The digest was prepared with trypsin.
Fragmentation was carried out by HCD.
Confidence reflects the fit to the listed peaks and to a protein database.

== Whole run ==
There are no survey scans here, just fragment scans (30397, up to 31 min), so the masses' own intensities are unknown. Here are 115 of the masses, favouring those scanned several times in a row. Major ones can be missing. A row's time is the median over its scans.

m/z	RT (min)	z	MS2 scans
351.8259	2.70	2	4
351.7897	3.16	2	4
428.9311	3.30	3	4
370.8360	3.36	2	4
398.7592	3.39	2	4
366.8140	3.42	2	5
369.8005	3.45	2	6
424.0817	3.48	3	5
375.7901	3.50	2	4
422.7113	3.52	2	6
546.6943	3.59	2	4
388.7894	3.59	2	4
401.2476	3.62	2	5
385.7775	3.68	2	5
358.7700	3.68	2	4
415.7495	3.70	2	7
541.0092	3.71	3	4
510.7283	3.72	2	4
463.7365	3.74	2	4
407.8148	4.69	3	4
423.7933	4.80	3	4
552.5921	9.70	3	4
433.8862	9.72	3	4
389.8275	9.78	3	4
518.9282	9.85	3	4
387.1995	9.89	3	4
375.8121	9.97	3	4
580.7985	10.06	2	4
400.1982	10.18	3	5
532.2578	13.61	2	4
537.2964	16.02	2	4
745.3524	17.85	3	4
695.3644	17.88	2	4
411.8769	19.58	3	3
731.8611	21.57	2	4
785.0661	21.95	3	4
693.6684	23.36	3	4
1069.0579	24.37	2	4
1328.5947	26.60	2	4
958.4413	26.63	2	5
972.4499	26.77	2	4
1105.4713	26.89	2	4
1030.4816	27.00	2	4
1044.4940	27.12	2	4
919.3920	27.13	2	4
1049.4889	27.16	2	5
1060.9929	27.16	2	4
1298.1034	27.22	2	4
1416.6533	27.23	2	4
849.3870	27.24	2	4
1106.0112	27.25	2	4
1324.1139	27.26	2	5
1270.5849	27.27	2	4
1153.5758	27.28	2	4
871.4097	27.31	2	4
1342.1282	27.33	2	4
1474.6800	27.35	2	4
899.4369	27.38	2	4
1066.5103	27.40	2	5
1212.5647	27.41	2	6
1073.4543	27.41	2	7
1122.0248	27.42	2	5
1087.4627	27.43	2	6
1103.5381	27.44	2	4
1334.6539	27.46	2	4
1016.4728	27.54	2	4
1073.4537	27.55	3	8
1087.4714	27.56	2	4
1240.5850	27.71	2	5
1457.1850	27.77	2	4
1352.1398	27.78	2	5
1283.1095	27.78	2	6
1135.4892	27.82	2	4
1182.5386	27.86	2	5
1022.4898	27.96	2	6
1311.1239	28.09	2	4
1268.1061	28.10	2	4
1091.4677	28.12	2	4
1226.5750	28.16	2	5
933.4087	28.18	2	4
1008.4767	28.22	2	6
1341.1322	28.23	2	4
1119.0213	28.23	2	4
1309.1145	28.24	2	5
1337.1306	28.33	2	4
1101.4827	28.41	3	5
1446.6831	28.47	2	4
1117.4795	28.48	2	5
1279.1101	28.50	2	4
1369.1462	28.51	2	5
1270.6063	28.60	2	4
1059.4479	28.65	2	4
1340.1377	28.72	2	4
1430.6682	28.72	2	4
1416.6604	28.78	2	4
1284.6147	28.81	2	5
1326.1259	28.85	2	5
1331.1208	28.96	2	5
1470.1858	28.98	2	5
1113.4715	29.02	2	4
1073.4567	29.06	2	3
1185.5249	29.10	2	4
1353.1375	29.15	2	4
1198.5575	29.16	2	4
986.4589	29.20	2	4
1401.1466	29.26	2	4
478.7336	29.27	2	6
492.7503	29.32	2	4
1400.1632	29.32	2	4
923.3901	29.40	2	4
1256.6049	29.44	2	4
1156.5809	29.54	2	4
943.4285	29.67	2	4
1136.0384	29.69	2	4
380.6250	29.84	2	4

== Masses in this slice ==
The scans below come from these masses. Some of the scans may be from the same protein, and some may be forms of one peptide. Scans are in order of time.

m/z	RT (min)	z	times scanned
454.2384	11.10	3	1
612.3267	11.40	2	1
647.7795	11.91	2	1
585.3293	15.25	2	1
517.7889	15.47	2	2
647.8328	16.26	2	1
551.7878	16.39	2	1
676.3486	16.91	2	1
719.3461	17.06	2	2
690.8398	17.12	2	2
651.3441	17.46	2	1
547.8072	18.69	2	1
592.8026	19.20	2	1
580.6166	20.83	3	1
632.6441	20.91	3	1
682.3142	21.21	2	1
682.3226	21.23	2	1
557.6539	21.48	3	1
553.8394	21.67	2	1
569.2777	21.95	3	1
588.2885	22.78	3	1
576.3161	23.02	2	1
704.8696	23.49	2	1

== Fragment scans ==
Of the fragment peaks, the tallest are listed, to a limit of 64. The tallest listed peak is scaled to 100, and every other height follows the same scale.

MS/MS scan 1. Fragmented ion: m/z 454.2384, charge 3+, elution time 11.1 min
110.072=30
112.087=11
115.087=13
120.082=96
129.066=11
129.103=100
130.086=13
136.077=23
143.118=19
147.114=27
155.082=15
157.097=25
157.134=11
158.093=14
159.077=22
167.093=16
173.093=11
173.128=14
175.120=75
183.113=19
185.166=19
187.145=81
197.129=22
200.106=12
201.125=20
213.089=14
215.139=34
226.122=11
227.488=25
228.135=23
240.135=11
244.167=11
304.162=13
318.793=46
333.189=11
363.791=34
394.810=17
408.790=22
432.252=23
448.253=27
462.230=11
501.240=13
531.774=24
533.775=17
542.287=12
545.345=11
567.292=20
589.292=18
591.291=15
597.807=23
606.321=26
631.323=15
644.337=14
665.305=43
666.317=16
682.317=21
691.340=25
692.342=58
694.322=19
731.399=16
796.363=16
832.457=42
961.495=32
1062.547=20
Proposed sequence: VGAATETE[+57.0215]LKER [90%]
Peak labels: [(129.103, "a2"), (175.120, "y1"), (832.457, "y6"), (961.495, "y7"), (157.097, "b2"), (531.774, "y8++"), (432.252, "y3"), (228.135, "b3"), (567.292, "y9++"), (1062.547, "y8"), (731.399, "y5"), (631.323, "y11++"), (158.093, "y1-NH3"), (304.162, "y2"), (112.087, "imm R-NH3"), (545.345, "y4")]

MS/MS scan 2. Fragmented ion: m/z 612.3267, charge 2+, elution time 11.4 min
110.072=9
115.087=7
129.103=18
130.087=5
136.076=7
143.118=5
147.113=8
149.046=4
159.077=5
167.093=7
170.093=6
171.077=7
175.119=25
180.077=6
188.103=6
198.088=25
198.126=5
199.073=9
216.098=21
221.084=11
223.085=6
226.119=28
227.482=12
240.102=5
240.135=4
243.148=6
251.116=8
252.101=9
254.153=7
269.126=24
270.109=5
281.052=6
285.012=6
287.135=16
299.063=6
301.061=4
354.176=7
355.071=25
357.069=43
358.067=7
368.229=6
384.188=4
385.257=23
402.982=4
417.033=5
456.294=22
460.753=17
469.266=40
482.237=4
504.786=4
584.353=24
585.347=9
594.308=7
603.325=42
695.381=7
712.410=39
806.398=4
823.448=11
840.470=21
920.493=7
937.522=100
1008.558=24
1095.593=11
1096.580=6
Proposed sequence: QSAPQQQAPIR [99%]
Peak labels: [(937.522, "y8"), (603.325, "precursor-H2O++"), (469.266, "y8++"), (712.410, "y6"), (226.119, "int(PQ)"), (198.088, "b2-H2O"), (175.119, "y1"), (1008.558, "y9"), (269.126, "b3-H2O"), (584.353, "y5"), (385.257, "y3"), (456.294, "y4"), (216.098, "b2"), (840.470, "y7"), (460.753, "y8-NH3++"), (287.135, "b3"), (1095.593, "y10"), (823.448, "y7-NH3"), (199.073, "b2-NH3"), (354.176, "int(PQQ)"), (920.493, "y8-NH3"), (695.381, "y6-NH3"), (368.229, "y3-NH3"), (188.103, "a2"), (198.126, "int(PQ-CO)"), (270.109, "b3-NH3"), (159.077, "int(SA)"), (482.237, "int(PQQQ)"), (384.188, "b4"), (504.786, "y9++")]

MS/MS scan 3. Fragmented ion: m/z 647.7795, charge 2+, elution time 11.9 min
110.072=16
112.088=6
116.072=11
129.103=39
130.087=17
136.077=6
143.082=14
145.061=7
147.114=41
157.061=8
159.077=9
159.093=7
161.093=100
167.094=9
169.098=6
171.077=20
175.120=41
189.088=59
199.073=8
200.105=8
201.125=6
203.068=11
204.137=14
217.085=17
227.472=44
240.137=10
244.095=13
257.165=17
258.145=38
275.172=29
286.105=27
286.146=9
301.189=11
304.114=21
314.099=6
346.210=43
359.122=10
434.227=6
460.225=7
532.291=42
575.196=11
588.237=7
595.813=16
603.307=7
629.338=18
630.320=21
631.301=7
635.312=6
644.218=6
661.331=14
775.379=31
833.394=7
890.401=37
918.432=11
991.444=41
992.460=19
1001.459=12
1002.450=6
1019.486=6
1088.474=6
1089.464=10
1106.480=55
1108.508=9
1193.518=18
Proposed sequence: TSDTDNEWAQK [99%]
Peak labels: [(161.093, "a2"), (189.088, "b2"), (1106.480, "y9"), (346.210, "y3"), (532.291, "y4"), (147.114, "y1"), (991.444, "y8"), (129.103, "y1-H2O"), (258.145, "y2-NH3"), (890.401, "y7"), (775.379, "y6"), (275.172, "y2"), (286.105, "b3-H2O"), (304.114, "b3"), (171.077, "b2-H2O"), (1193.518, "y10"), (217.085, "int(DT)"), (130.087, "y1-NH3"), (661.331, "y5"), (244.095, "int(NE)"), (203.068, "int(SD)"), (359.122, "int(DNE)"), (1089.464, "y9-NH3"), (199.073, "int(DT-H2O)"), (200.105, "int(AQ)"), (159.093, "imm W"), (1088.474, "y9-H2O")]

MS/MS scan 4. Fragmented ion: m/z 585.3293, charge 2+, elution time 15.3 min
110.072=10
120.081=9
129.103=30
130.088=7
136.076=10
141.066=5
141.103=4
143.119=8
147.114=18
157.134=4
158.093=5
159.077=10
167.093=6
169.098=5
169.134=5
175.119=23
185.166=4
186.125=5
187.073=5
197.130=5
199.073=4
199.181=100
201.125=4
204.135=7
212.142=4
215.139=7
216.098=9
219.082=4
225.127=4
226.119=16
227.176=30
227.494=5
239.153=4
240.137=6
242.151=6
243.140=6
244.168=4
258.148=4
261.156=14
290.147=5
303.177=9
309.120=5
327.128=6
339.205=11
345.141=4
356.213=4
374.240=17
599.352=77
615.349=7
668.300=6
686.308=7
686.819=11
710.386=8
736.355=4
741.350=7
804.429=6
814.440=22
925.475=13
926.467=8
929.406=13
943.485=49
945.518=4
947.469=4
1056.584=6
Proposed sequence: LIESQPQLGGK [99%]
Peak labels: [(199.181, "a2"), (599.352, "y6"), (943.485, "y9"), (227.176, "b2"), (129.103, "y1-H2O"), (814.440, "y8"), (147.114, "y1"), (374.240, "y4"), (226.119, "int(QP)"), (261.156, "y3"), (925.475, "y9-H2O"), (339.205, "int(PQL)"), (216.098, "int(SQ)"), (926.467, "y9-NH3"), (710.386, "y7-NH3"), (130.088, "y1-NH3"), (204.135, "y2"), (242.151, "int(QL)"), (327.128, "int(ESQ-H2O)"), (1056.584, "y10"), (243.140, "y5-NH3++"), (186.125, "y2-H2O"), (356.213, "b3"), (345.141, "int(ESQ)")]

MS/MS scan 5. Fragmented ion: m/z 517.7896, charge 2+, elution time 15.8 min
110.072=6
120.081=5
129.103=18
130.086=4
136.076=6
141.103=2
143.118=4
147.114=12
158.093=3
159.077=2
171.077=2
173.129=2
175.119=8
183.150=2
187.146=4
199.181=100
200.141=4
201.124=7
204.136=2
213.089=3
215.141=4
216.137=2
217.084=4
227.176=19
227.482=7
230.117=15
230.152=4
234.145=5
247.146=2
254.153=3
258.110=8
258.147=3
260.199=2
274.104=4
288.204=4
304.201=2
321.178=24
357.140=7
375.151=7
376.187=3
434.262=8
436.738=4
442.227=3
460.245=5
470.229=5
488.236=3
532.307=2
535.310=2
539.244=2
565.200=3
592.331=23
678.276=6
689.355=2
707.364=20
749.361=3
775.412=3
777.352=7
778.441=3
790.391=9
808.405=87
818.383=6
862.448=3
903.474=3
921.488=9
Proposed sequence: LITDGTISSK [99%]
Peak labels: [(199.181, "a2"), (808.405, "y8"), (321.178, "y3"), (592.331, "y6"), (707.364, "y7"), (227.176, "b2"), (129.103, "y1-H2O"), (147.114, "y1"), (921.488, "y9"), (790.391, "y8-H2O"), (434.262, "y4"), (375.151, "int(TDGT)"), (201.124, "int(IS)"), (234.145, "y2"), (215.141, "int(IT)"), (130.086, "y1-NH3"), (217.084, "int(TD)"), (187.146, "int(IT-CO)"), (274.104, "int(TDG)"), (903.474, "y9-H2O"), (689.355, "y7-H2O"), (535.310, "y5"), (173.129, "int(IS-CO)"), (216.137, "y2-H2O"), (159.077, "int(GT)")]

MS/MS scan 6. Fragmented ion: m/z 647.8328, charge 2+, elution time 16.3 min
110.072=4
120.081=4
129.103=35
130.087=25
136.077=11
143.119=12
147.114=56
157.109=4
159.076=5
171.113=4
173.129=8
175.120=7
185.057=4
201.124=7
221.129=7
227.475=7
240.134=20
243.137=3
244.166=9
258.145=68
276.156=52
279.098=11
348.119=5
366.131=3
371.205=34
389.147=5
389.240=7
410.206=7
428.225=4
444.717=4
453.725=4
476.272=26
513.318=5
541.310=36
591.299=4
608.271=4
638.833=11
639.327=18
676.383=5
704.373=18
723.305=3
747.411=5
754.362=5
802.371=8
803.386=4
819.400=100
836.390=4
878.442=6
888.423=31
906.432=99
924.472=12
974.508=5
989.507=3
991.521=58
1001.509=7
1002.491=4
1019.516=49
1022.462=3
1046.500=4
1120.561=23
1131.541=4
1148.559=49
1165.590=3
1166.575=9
Proposed sequence: RVDGIYDSIEK [99%]
Peak labels: [(819.400, "b7"), (906.432, "b8"), (258.145, "y2-H2O"), (991.521, "a9"), (147.114, "y1"), (276.156, "y2"), (1148.559, "b10"), (1019.516, "b9"), (541.310, "b5"), (129.103, "y1-H2O"), (371.205, "b3"), (888.423, "b8-H2O"), (476.272, "y4"), (130.087, "y1-NH3"), (1120.561, "y10-H2O"), (639.327, "precursor-NH3++"), (704.373, "b6"), (143.119, "int(GI-CO)"), (924.472, "y8"), (279.098, "int(YD)"), (638.833, "precursor-H2O++"), (136.077, "imm Y"), (173.129, "int(SI-CO)"), (802.371, "b7-NH3"), (201.124, "int(SI)"), (1001.509, "b9-H2O"), (410.206, "b7++"), (389.240, "y3"), (878.442, "a8"), (513.318, "a5"), (754.362, "y6"), (348.119, "int(YDS-H2O)"), (676.383, "a6"), (444.717, "b8-H2O++"), (453.725, "b8++"), (171.113, "int(GI)"), (1002.491, "b9-NH3"), (428.225, "b4"), (1131.541, "b10-NH3"), (591.299, "y5"), (366.131, "int(YDS)"), (1022.462, "y9-NH3")]

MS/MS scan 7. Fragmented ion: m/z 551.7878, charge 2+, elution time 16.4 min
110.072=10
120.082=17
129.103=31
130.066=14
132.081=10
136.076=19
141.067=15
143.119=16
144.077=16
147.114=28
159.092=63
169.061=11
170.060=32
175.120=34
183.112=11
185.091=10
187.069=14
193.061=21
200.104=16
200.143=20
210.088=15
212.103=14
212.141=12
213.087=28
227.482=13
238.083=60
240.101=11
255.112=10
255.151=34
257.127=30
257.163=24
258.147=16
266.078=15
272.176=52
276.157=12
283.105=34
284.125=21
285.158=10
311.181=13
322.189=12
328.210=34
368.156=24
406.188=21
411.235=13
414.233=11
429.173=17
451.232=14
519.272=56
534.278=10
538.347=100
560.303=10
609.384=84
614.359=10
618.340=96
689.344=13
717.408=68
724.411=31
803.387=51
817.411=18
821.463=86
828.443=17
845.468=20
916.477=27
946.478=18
Proposed sequence: EGAQVVLC[+57.0215]AR [99%]
Peak labels: [(618.340, "y5"), (717.408, "y6"), (519.272, "y4"), (175.120, "y1"), (257.127, "int(GAQ)"), (368.156, "b4-H2O"), (406.188, "y3"), (845.468, "y7"), (828.443, "y7-NH3"), (187.069, "b2"), (169.061, "b2-H2O"), (240.101, "b3-H2O")]

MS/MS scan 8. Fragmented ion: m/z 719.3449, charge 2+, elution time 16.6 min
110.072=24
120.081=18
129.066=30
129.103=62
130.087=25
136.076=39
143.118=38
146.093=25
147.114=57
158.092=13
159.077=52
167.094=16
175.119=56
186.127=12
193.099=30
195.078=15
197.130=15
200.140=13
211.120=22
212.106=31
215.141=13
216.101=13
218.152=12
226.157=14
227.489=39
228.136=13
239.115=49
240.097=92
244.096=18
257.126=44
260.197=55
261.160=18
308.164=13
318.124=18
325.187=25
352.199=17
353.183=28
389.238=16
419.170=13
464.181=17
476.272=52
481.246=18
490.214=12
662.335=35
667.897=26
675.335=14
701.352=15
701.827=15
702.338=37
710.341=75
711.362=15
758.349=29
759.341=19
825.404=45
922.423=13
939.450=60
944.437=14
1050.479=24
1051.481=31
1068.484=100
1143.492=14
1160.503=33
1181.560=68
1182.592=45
Proposed sequence: QQIENYE[+57.0215]SELK [90%]
Peak labels: [(1068.484, "y8"), (240.097, "b2-NH3"), (710.341, "precursor-H2O++"), (1181.560, "y9"), (129.103, "y1-H2O"), (939.450, "y7"), (147.114, "y1"), (260.197, "y2"), (476.272, "y4"), (239.115, "b2-H2O"), (825.404, "y6"), (257.126, "b2"), (136.076, "imm Y"), (662.335, "y5"), (1160.503, "b9-H2O"), (1051.481, "y8-H2O iso1"), (758.349, "b6-H2O"), (353.183, "b3-NH3"), (130.087, "y1-NH3"), (1050.479, "y8-H2O"), (759.341, "b6-NH3"), (481.246, "b4-H2O"), (352.199, "b3-H2O"), (464.181, "int(NYE[+57.0215])"), (389.238, "y3"), (922.423, "y7-NH3")]

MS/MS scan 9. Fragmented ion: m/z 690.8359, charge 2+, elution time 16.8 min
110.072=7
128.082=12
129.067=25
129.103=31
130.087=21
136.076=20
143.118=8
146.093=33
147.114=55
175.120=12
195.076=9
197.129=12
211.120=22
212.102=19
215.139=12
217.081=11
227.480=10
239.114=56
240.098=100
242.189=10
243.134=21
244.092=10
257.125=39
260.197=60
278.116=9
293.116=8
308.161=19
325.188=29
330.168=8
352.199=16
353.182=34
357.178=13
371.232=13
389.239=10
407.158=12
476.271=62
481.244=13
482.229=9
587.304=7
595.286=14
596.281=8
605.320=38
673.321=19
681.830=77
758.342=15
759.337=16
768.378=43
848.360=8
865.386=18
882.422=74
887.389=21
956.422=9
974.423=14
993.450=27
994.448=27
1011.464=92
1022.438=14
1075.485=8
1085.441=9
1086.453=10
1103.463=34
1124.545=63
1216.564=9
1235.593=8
Compared with scan 8, this peptide measures about 57.02 Da lighter. Recurring here: scan 8's b2, y1, y2, y3 and y4. Shifted by that mass: that scan's y5 to 605.320, y6 to 768.378, y7 to 882.422, y8 to 1011.464, y9 to 1124.545.
Proposed sequence: QQIENYESELK [99%]
Peak labels: [(240.098, "b2-NH3"), (1011.464, "y8"), (681.830, "precursor-H2O++"), (882.422, "y7"), (1124.545, "y9"), (476.271, "y4"), (260.197, "y2"), (239.114, "b2-H2O"), (147.114, "y1"), (768.378, "y6"), (257.125, "b2"), (605.320, "y5"), (1103.463, "b9-H2O"), (353.182, "b3-NH3"), (129.103, "y1-H2O"), (994.448, "y8-NH3"), (993.450, "y8-H2O"), (887.389, "b7-H2O"), (130.087, "y1-NH3"), (243.134, "int(IE)"), (136.076, "imm Y"), (865.386, "y7-NH3"), (352.199, "b3-H2O"), (759.337, "b6-NH3"), (758.342, "b6-H2O"), (595.286, "b5-H2O"), (974.423, "b8-H2O"), (481.244, "b4-H2O"), (371.232, "y3-H2O"), (357.178, "int(IEN)"), (215.139, "int(IE-CO)"), (407.158, "int(ENY)"), (217.081, "int(ES)"), (244.092, "int(EN)"), (389.239, "y3"), (242.189, "y2-H2O"), (1216.564, "b10-H2O"), (482.229, "b4-NH3"), (278.116, "int(NY)"), (293.116, "int(YE)"), (330.168, "int(SEL)"), (1235.593, "y10-NH3"), (587.304, "y5-H2O")]

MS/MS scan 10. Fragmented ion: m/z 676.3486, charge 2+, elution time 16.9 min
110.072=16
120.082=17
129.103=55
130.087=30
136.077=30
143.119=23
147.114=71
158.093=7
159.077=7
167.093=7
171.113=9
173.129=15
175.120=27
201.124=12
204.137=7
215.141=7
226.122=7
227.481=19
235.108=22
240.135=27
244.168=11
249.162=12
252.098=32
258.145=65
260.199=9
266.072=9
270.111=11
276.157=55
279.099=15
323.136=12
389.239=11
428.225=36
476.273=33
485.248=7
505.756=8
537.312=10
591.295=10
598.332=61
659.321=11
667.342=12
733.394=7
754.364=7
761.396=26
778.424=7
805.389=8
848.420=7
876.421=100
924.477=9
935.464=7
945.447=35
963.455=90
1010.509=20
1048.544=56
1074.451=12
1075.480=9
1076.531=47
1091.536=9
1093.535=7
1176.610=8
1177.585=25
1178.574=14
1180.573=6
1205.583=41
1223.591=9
Proposed sequence: RVD[+57.0215]GIYDSIEK [35%]; [+57.0215]-RVDGIYDSIEK [35%]
Same sequence; the site is what is uncertain.
Peak labels for the first candidate: [(876.421, "b7"), (963.455, "b8"), (147.114, "y1"), (258.145, "y2-H2O"), (598.332, "b5"), (1048.544, "a9"), (129.103, "y1-H2O"), (276.157, "y2"), (1076.531, "b9"), (1205.583, "b10"), (428.225, "b3"), (945.447, "b8-H2O"), (476.273, "y4"), (130.087, "y1-NH3"), (136.077, "imm Y"), (761.396, "b6"), (1177.585, "y10-H2O"), (143.119, "int(GI-CO)"), (173.129, "int(SI-CO)"), (279.099, "int(YD)"), (1178.574, "y10-NH3"), (667.342, "precursor-H2O++"), (201.124, "int(SI)"), (389.239, "y3"), (591.295, "y5"), (924.477, "y8"), (171.113, "int(GI)"), (485.248, "b4"), (754.364, "y6"), (935.464, "a8")]

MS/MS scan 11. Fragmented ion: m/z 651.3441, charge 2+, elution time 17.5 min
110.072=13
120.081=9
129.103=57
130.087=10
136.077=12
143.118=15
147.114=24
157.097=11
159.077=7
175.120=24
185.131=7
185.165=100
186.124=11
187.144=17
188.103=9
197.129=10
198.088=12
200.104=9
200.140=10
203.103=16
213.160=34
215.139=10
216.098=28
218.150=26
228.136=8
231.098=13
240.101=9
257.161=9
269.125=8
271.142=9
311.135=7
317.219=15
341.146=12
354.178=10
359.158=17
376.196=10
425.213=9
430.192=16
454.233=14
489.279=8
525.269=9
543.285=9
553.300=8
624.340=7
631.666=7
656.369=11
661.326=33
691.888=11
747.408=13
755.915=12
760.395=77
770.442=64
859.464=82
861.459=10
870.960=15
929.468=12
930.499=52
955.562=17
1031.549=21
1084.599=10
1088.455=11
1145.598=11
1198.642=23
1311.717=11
Proposed sequence: GVNTAVVD[+57.0215]ISNR [90%]
Peak labels: [(859.464, "y7"), (760.395, "y6"), (129.103, "a2"), (930.499, "y8"), (661.326, "y5"), (175.120, "y1"), (1031.549, "y9"), (157.097, "b2"), (1145.598, "y10"), (376.196, "y3"), (354.178, "b4-H2O"), (425.213, "b5-H2O"), (525.269, "b6-NH3"), (271.142, "b3"), (489.279, "y4"), (624.340, "b7-NH3")]

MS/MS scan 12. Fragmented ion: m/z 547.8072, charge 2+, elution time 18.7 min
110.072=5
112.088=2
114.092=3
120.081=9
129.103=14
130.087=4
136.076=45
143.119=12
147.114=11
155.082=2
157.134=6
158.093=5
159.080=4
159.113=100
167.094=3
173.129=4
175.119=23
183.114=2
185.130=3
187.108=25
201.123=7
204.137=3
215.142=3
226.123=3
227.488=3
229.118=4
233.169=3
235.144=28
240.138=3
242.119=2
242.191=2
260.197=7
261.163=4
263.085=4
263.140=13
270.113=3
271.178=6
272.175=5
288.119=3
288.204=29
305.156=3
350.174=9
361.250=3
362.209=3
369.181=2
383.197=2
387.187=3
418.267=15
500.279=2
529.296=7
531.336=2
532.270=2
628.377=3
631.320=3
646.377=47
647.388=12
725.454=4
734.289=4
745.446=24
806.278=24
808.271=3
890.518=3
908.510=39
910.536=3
Proposed sequence: SVYVVEGTLK [99%]
Peak labels: [(159.113, "a2"), (646.377, "y6"), (136.076, "imm Y"), (908.510, "y8"), (235.144, "int(VY-CO)"), (187.108, "b2"), (745.446, "y7"), (418.267, "y4"), (129.103, "y1-H2O"), (263.140, "int(VY)"), (147.114, "y1"), (350.174, "b3"), (201.123, "int(VE-CO)"), (260.197, "y2"), (529.296, "y5-H2O"), (229.118, "int(VE)"), (130.087, "y1-NH3"), (288.119, "int(EGT)"), (387.187, "int(VEGT)"), (362.209, "int(VYV)")]

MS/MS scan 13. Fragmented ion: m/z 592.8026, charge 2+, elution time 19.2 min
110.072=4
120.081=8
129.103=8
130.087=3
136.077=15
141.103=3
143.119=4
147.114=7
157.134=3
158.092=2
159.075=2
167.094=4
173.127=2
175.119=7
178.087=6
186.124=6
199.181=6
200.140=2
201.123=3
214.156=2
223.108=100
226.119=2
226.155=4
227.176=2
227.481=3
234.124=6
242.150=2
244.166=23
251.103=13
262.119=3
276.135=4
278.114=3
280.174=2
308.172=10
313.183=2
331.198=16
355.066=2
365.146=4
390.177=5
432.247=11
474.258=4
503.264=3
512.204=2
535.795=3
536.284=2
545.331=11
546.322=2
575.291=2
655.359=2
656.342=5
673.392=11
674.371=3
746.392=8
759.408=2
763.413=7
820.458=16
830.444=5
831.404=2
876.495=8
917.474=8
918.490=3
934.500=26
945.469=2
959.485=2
Proposed sequence: SYNFQITSPK [99%]
Peak labels: [(223.108, "a2"), (934.500, "y8"), (244.166, "y2"), (331.198, "y3"), (820.458, "y7"), (136.077, "imm Y"), (251.103, "b2"), (673.392, "y6"), (545.331, "y5"), (432.247, "y4"), (120.081, "imm F"), (917.474, "y8-NH3"), (129.103, "y1-H2O"), (147.114, "y1"), (234.124, "int(NF-CO)"), (390.177, "int(NFQ)"), (365.146, "b3"), (276.135, "int(FQ)"), (226.155, "y2-H2O"), (278.114, "int(YN)"), (262.119, "int(NF)"), (130.087, "y1-NH3"), (503.264, "int(NFQI)"), (242.150, "int(QI)"), (214.156, "int(QI-CO)")]

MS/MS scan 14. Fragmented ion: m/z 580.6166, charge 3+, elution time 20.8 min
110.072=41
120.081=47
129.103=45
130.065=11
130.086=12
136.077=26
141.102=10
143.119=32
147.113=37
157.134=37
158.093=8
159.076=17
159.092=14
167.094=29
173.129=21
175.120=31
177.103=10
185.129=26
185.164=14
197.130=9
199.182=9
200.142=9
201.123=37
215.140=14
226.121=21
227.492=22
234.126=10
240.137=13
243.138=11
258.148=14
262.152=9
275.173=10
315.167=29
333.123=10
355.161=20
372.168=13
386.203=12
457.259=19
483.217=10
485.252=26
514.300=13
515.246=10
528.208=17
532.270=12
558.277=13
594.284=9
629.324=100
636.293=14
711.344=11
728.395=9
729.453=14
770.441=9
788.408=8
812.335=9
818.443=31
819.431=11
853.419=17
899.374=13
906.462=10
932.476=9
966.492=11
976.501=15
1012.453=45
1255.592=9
Proposed sequence: LSFHPEWDVPQEQK [99%]
Peak labels: [(629.324, "y5"), (120.081, "imm F"), (1012.453, "b8"), (129.103, "y1-H2O"), (110.072, "imm H"), (147.113, "y1"), (201.123, "b2"), (315.167, "y5++"), (485.252, "b4"), (226.121, "int(PQ)"), (173.129, "a2"), (355.161, "int(PQE)"), (457.259, "a4"), (528.208, "int(PEWD)"), (159.092, "imm W"), (258.148, "y2-NH3"), (372.168, "int(SFH)"), (532.270, "y4"), (386.203, "y3-H2O"), (130.086, "y1-NH3"), (711.344, "b6"), (483.217, "int(PQEQ)"), (234.126, "b4-H2O++"), (275.173, "y2"), (515.246, "y8++"), (728.395, "y6"), (197.130, "int(VP)"), (1255.592, "y10")]

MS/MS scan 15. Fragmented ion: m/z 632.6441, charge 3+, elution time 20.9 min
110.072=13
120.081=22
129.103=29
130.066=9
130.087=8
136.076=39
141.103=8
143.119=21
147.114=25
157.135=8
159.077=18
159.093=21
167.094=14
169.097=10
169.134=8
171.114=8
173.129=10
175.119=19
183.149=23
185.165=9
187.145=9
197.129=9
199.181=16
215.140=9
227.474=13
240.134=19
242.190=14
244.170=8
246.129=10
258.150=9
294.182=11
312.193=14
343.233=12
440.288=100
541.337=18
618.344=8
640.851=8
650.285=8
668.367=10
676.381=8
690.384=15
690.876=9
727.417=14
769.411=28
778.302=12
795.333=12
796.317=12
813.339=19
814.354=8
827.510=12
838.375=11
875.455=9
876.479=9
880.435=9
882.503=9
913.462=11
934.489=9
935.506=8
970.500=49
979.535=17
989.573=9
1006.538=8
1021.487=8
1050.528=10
Proposed sequence: Q[+0.9840]KYDNYIGGEWTPPVK [60%]; QKYDN[+0.9840]YIGGEWTPPVK [35%]
Same sequence; the site is what is uncertain.
Peak labels for the first candidate: [(440.288, "y4"), (970.500, "y9"), (136.076, "imm Y"), (129.103, "y1-H2O"), (147.114, "y1"), (159.093, "imm W"), (240.134, "b2-H2O"), (813.339, "b6"), (541.337, "y5"), (727.417, "y6"), (795.333, "b6-H2O"), (343.233, "y3"), (796.317, "b6-NH3"), (913.462, "y8"), (294.182, "int(PPV)"), (258.150, "b2"), (650.285, "b5"), (130.087, "y1-NH3")]

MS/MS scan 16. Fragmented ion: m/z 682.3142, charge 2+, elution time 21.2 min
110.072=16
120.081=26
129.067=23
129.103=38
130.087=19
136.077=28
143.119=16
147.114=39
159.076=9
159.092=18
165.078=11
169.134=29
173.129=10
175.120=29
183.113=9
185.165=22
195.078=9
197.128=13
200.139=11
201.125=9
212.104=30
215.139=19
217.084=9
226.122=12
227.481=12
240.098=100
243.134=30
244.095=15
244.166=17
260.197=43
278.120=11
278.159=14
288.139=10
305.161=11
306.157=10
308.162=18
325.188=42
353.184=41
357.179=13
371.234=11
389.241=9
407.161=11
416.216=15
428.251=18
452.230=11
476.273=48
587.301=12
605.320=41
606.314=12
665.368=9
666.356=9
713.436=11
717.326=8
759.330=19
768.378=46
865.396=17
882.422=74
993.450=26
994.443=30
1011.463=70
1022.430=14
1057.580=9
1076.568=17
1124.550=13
Relative to scan 9, this peptide measures about 17.04 Da lighter. Shared peaks include that scan's y2, y3, y4, y5, y6, y7, y8 and y9.
Proposed sequence: [-17.0265]-QQIENYESELK [90%]
Peak labels: [(240.098, "b2"), (882.422, "y7"), (1011.463, "y8"), (476.273, "y4"), (768.378, "y6"), (260.197, "y2"), (325.188, "a3"), (353.184, "b3"), (605.320, "y5"), (147.114, "y1"), (129.103, "y1-H2O"), (243.134, "int(IE)"), (994.443, "y8-NH3"), (212.104, "a2"), (136.077, "imm Y"), (993.450, "y8-H2O"), (215.139, "int(IE-CO)"), (759.330, "b6"), (130.087, "y1-NH3"), (865.396, "y7-NH3"), (244.095, "int(EN)"), (1124.550, "y9"), (357.179, "int(IEN)"), (587.301, "y5-H2O"), (371.234, "y3-H2O"), (217.084, "int(ES)"), (389.241, "y3")]

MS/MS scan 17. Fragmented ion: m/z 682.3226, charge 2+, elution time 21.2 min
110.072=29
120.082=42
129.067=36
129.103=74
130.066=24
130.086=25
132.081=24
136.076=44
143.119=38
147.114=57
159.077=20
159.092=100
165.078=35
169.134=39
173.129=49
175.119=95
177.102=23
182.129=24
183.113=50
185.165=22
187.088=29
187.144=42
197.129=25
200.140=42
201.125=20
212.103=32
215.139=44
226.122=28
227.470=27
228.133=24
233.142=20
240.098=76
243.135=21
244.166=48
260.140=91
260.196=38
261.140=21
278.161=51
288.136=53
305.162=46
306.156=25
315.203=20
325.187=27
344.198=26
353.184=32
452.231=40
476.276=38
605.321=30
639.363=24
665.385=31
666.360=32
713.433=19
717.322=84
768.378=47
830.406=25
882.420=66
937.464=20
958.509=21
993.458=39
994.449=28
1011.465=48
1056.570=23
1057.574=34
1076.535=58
The same precursor as scan 16 and at about the same time. Shared peaks include scan 16's b3, y1, y2, y4, y5, y6, y7 and y8.
Proposed sequence: [-17.0265]-QQIENYESELK [99%]
Peak labels: [(240.098, "b2"), (129.103, "y1-H2O"), (882.420, "y7"), (147.114, "y1"), (1011.465, "y8"), (768.378, "y6"), (136.076, "imm Y"), (993.458, "y8-H2O"), (260.196, "y2"), (476.276, "y4"), (353.184, "b3"), (212.103, "a2"), (605.321, "y5"), (994.449, "y8-NH3"), (325.187, "a3"), (130.086, "y1-NH3")]

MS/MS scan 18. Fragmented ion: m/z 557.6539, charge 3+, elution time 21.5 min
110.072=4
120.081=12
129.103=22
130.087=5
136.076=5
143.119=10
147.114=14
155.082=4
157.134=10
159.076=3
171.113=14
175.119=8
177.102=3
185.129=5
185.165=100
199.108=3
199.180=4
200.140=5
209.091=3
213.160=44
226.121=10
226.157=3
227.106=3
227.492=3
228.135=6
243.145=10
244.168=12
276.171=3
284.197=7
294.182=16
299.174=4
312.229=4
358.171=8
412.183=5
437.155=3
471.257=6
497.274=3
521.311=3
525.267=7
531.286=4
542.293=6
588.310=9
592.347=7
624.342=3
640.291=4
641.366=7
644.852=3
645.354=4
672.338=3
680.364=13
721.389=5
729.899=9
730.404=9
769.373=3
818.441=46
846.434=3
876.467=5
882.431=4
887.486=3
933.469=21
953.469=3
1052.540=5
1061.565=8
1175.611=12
Proposed sequence: VIVAINKDPEANIFK [99%]
Peak labels: [(185.165, "a2"), (818.441, "y7"), (213.160, "b2"), (129.103, "y1-H2O"), (933.469, "y8"), (294.182, "y2"), (171.113, "int(VA)"), (147.114, "y1"), (680.364, "y12++"), (120.081, "imm F"), (1175.611, "y10"), (157.134, "int(AI-CO)"), (143.119, "int(VA-CO)"), (243.145, "int(NK)"), (588.310, "y10++"), (730.404, "y13++ iso1"), (729.899, "y13++"), (1061.565, "y9"), (358.171, "int(NKD)"), (525.267, "int(PEANI)"), (284.197, "int(IVA)"), (592.347, "y5"), (228.135, "int(IN)"), (471.257, "int(INKD)"), (185.129, "int(AI)"), (130.087, "y1-NH3"), (412.183, "int(PEAN)"), (721.389, "y6"), (200.140, "int(IN-CO)"), (299.174, "int(AIN)"), (312.229, "b3"), (531.286, "y9++"), (645.354, "y11++ iso1"), (644.852, "y11++"), (521.311, "y4"), (672.338, "int(PEANIF)"), (624.342, "b12-NH3++"), (276.171, "y2-H2O")]

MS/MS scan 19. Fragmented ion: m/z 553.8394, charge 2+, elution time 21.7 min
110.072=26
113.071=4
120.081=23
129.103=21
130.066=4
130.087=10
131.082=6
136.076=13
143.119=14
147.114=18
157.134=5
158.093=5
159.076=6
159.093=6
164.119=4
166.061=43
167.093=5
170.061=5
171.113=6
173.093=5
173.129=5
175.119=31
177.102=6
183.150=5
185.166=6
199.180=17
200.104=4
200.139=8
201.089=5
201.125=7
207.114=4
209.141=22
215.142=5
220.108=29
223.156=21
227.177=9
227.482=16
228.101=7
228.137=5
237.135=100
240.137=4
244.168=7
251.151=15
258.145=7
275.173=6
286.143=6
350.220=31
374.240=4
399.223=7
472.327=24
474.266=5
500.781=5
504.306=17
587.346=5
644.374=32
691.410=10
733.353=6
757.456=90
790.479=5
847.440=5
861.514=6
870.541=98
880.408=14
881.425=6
Proposed sequence: VHIIGDLLAR [99%]
Peak labels: [(237.135, "b2"), (870.541, "y8"), (757.456, "y7"), (644.374, "y6"), (350.220, "b3"), (175.119, "y1"), (110.072, "imm H"), (472.327, "y4"), (209.141, "a2"), (223.156, "int(HI-CO)"), (199.180, "int(II-CO)"), (504.306, "y9++"), (251.151, "int(HI)"), (143.119, "int(IG-CO)"), (227.177, "int(II)"), (399.223, "int(IIGD)"), (286.143, "int(IGD)"), (861.514, "b8"), (171.113, "int(IG)"), (158.093, "y1-NH3"), (587.346, "y5")]

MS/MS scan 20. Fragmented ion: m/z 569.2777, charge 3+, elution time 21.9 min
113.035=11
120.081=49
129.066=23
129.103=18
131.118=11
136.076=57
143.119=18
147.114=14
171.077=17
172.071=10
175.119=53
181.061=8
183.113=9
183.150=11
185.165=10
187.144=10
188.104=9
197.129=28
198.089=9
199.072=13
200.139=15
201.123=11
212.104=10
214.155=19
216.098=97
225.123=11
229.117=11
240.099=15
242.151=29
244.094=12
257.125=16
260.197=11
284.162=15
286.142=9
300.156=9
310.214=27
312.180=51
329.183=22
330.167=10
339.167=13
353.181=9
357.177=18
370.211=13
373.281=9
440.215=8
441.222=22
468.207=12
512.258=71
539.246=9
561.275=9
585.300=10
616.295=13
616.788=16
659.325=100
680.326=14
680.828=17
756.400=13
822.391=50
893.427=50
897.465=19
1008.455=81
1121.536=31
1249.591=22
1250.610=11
Proposed sequence: TNLQQIDAYFAEHR [99%]
Peak labels: [(659.325, "y5"), (216.098, "b2"), (1008.455, "y8"), (512.258, "y4"), (136.076, "imm Y"), (175.119, "y1"), (312.180, "y2"), (893.427, "y7"), (822.391, "y6"), (120.081, "imm F"), (1121.536, "y9"), (242.151, "int(LQ)"), (329.183, "b3"), (441.222, "y3"), (1249.591, "y10"), (214.155, "int(LQ-CO)"), (357.177, "int(QID)"), (680.828, "y11-H2O++ iso1"), (257.125, "int(QQ)"), (616.788, "y10-NH3++"), (680.326, "y11-H2O++"), (199.072, "b2-NH3"), (370.211, "int(LQQ)"), (616.295, "y10-H2O++"), (229.117, "int(ID)"), (201.123, "int(ID-CO)"), (585.300, "b5"), (330.167, "y5++"), (300.156, "int(IDA)"), (198.089, "b2-H2O"), (561.275, "y9++"), (188.104, "a2"), (440.215, "b4-NH3")]

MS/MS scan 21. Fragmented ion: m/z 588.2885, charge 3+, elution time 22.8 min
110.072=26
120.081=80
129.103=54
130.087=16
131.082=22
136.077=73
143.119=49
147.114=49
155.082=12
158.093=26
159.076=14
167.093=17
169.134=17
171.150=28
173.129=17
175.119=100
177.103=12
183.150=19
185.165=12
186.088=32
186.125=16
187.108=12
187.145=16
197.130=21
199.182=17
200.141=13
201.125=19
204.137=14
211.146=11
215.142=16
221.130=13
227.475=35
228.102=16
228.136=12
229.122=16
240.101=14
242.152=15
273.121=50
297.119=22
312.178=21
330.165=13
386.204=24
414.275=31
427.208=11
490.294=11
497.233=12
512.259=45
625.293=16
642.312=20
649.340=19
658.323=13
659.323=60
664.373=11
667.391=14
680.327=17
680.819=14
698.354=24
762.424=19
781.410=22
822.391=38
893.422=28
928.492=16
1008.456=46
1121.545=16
Against scan 20, this peptide measures about 57.03 Da heavier. Shared peaks include that scan's y2, y4, y5, y5++, y6, y7, y8 and y9.
Proposed sequence: [+57.0215]-TNLQQIDAYFAEHR [85%]
Peak labels: [(175.119, "y1"), (120.081, "imm F"), (136.077, "imm Y"), (659.323, "y5"), (273.121, "b2"), (1008.456, "y8"), (512.259, "y4"), (822.391, "y6"), (893.422, "y7"), (110.072, "imm H"), (158.093, "y1-NH3"), (386.204, "b3"), (131.082, "a1"), (312.178, "y2"), (642.312, "b5"), (680.327, "y11-H2O++"), (625.293, "y10++"), (1121.545, "y9"), (242.152, "int(LQ)"), (159.076, "b1"), (680.819, "y11-NH3++"), (330.165, "y5++"), (200.141, "int(NL-CO)"), (228.136, "int(NL)"), (497.233, "b4-NH3")]

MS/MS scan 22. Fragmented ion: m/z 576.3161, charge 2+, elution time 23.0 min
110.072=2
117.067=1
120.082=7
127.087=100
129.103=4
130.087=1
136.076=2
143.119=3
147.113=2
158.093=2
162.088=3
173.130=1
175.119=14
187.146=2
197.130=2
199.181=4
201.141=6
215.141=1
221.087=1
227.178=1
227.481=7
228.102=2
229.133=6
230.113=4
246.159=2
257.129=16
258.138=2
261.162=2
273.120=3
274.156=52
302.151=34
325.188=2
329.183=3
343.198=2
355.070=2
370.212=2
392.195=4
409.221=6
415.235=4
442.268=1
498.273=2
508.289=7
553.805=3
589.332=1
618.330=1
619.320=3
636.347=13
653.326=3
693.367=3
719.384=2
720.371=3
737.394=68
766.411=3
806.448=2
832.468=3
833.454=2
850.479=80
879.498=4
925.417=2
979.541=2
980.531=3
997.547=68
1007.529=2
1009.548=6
Proposed sequence: [+57.0215]-PFITQVYAR [70%]
Peak labels: [(127.087, "a1"), (850.479, "y7"), (997.547, "y8"), (737.394, "y6"), (274.156, "a2"), (302.151, "b2"), (175.119, "y1"), (636.347, "y5"), (508.289, "y4"), (120.082, "imm F"), (409.221, "y3"), (229.133, "y2-NH3"), (415.235, "b3"), (230.113, "int(TQ)"), (392.195, "y3-NH3"), (329.183, "int(TQV)"), (980.531, "y8-NH3"), (720.371, "y6-NH3"), (619.320, "y5-NH3"), (832.468, "y7-H2O"), (833.454, "y7-NH3"), (136.076, "imm Y"), (187.146, "int(IT-CO)"), (246.159, "y2"), (158.093, "y1-NH3"), (498.273, "b4-H2O"), (343.198, "int(ITQ)"), (979.541, "y8-H2O"), (719.384, "y6-H2O"), (261.162, "int(FI)"), (325.188, "int(ITQ-H2O)"), (197.130, "int(IT-H2O)"), (215.141, "int(IT)"), (442.268, "int(ITQV)")]

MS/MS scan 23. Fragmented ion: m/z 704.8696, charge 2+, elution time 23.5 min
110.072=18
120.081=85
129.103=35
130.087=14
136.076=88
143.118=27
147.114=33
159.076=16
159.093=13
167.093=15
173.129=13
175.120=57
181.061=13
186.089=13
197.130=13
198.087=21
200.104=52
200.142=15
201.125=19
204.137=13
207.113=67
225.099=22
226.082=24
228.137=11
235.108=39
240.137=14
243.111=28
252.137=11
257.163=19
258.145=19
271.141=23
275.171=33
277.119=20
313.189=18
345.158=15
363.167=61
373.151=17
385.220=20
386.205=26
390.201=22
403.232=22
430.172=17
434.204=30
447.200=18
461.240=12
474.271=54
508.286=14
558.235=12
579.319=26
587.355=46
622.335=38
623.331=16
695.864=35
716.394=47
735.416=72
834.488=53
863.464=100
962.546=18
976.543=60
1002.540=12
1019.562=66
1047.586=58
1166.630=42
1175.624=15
Proposed sequence: QNFGQVLNAYVR [99%]
Peak labels: [(136.076, "imm Y"), (120.081, "imm F"), (735.416, "y6"), (1019.562, "y9"), (175.120, "y1"), (834.488, "y7"), (1166.630, "y10"), (622.335, "y5"), (695.864, "precursor-H2O++"), (243.111, "b2"), (226.082, "b2-NH3"), (225.099, "b2-H2O"), (257.163, "y2-NH3"), (447.200, "b4"), (962.546, "y8"), (373.151, "b3-NH3"), (430.172, "b4-NH3"), (508.286, "y4"), (1002.540, "y9-NH3"), (558.235, "b5-NH3")]

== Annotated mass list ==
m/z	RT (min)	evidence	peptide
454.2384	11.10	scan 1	VGAATETE[+57.0215]LKER
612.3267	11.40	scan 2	QSAPQQQAPIR
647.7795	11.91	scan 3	TSDTDNEWAQK
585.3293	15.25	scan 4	LIESQPQLGGK
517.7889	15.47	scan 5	LITDGTISSK
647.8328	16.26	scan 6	RVDGIYDSIEK
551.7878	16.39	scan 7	EGAQVVLC[+57.0215]AR
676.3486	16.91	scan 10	RVD[+57.0215]GIYDSIEK (only a guess)
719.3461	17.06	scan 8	QQIENYE[+57.0215]SELK
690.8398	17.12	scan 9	QQIENYESELK
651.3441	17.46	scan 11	GVNTAVVD[+57.0215]ISNR
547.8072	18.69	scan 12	SVYVVEGTLK
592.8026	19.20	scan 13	SYNFQITSPK
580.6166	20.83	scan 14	LSFHPEWDVPQEQK
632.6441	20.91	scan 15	Q[+0.9840]KYDNYIGGEWTPPVK (site uncertain)
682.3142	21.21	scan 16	[-17.0265]-QQIENYESELK
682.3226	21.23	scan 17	[-17.0265]-QQIENYESELK
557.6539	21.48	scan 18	VIVAINKDPEANIFK
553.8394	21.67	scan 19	VHIIGDLLAR
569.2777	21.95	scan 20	TNLQQIDAYFAEHR
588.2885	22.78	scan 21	[+57.0215]-TNLQQIDAYFAEHR
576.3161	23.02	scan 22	[+57.0215]-PFITQVYAR (uncertain)
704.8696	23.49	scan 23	QNFGQVLNAYVR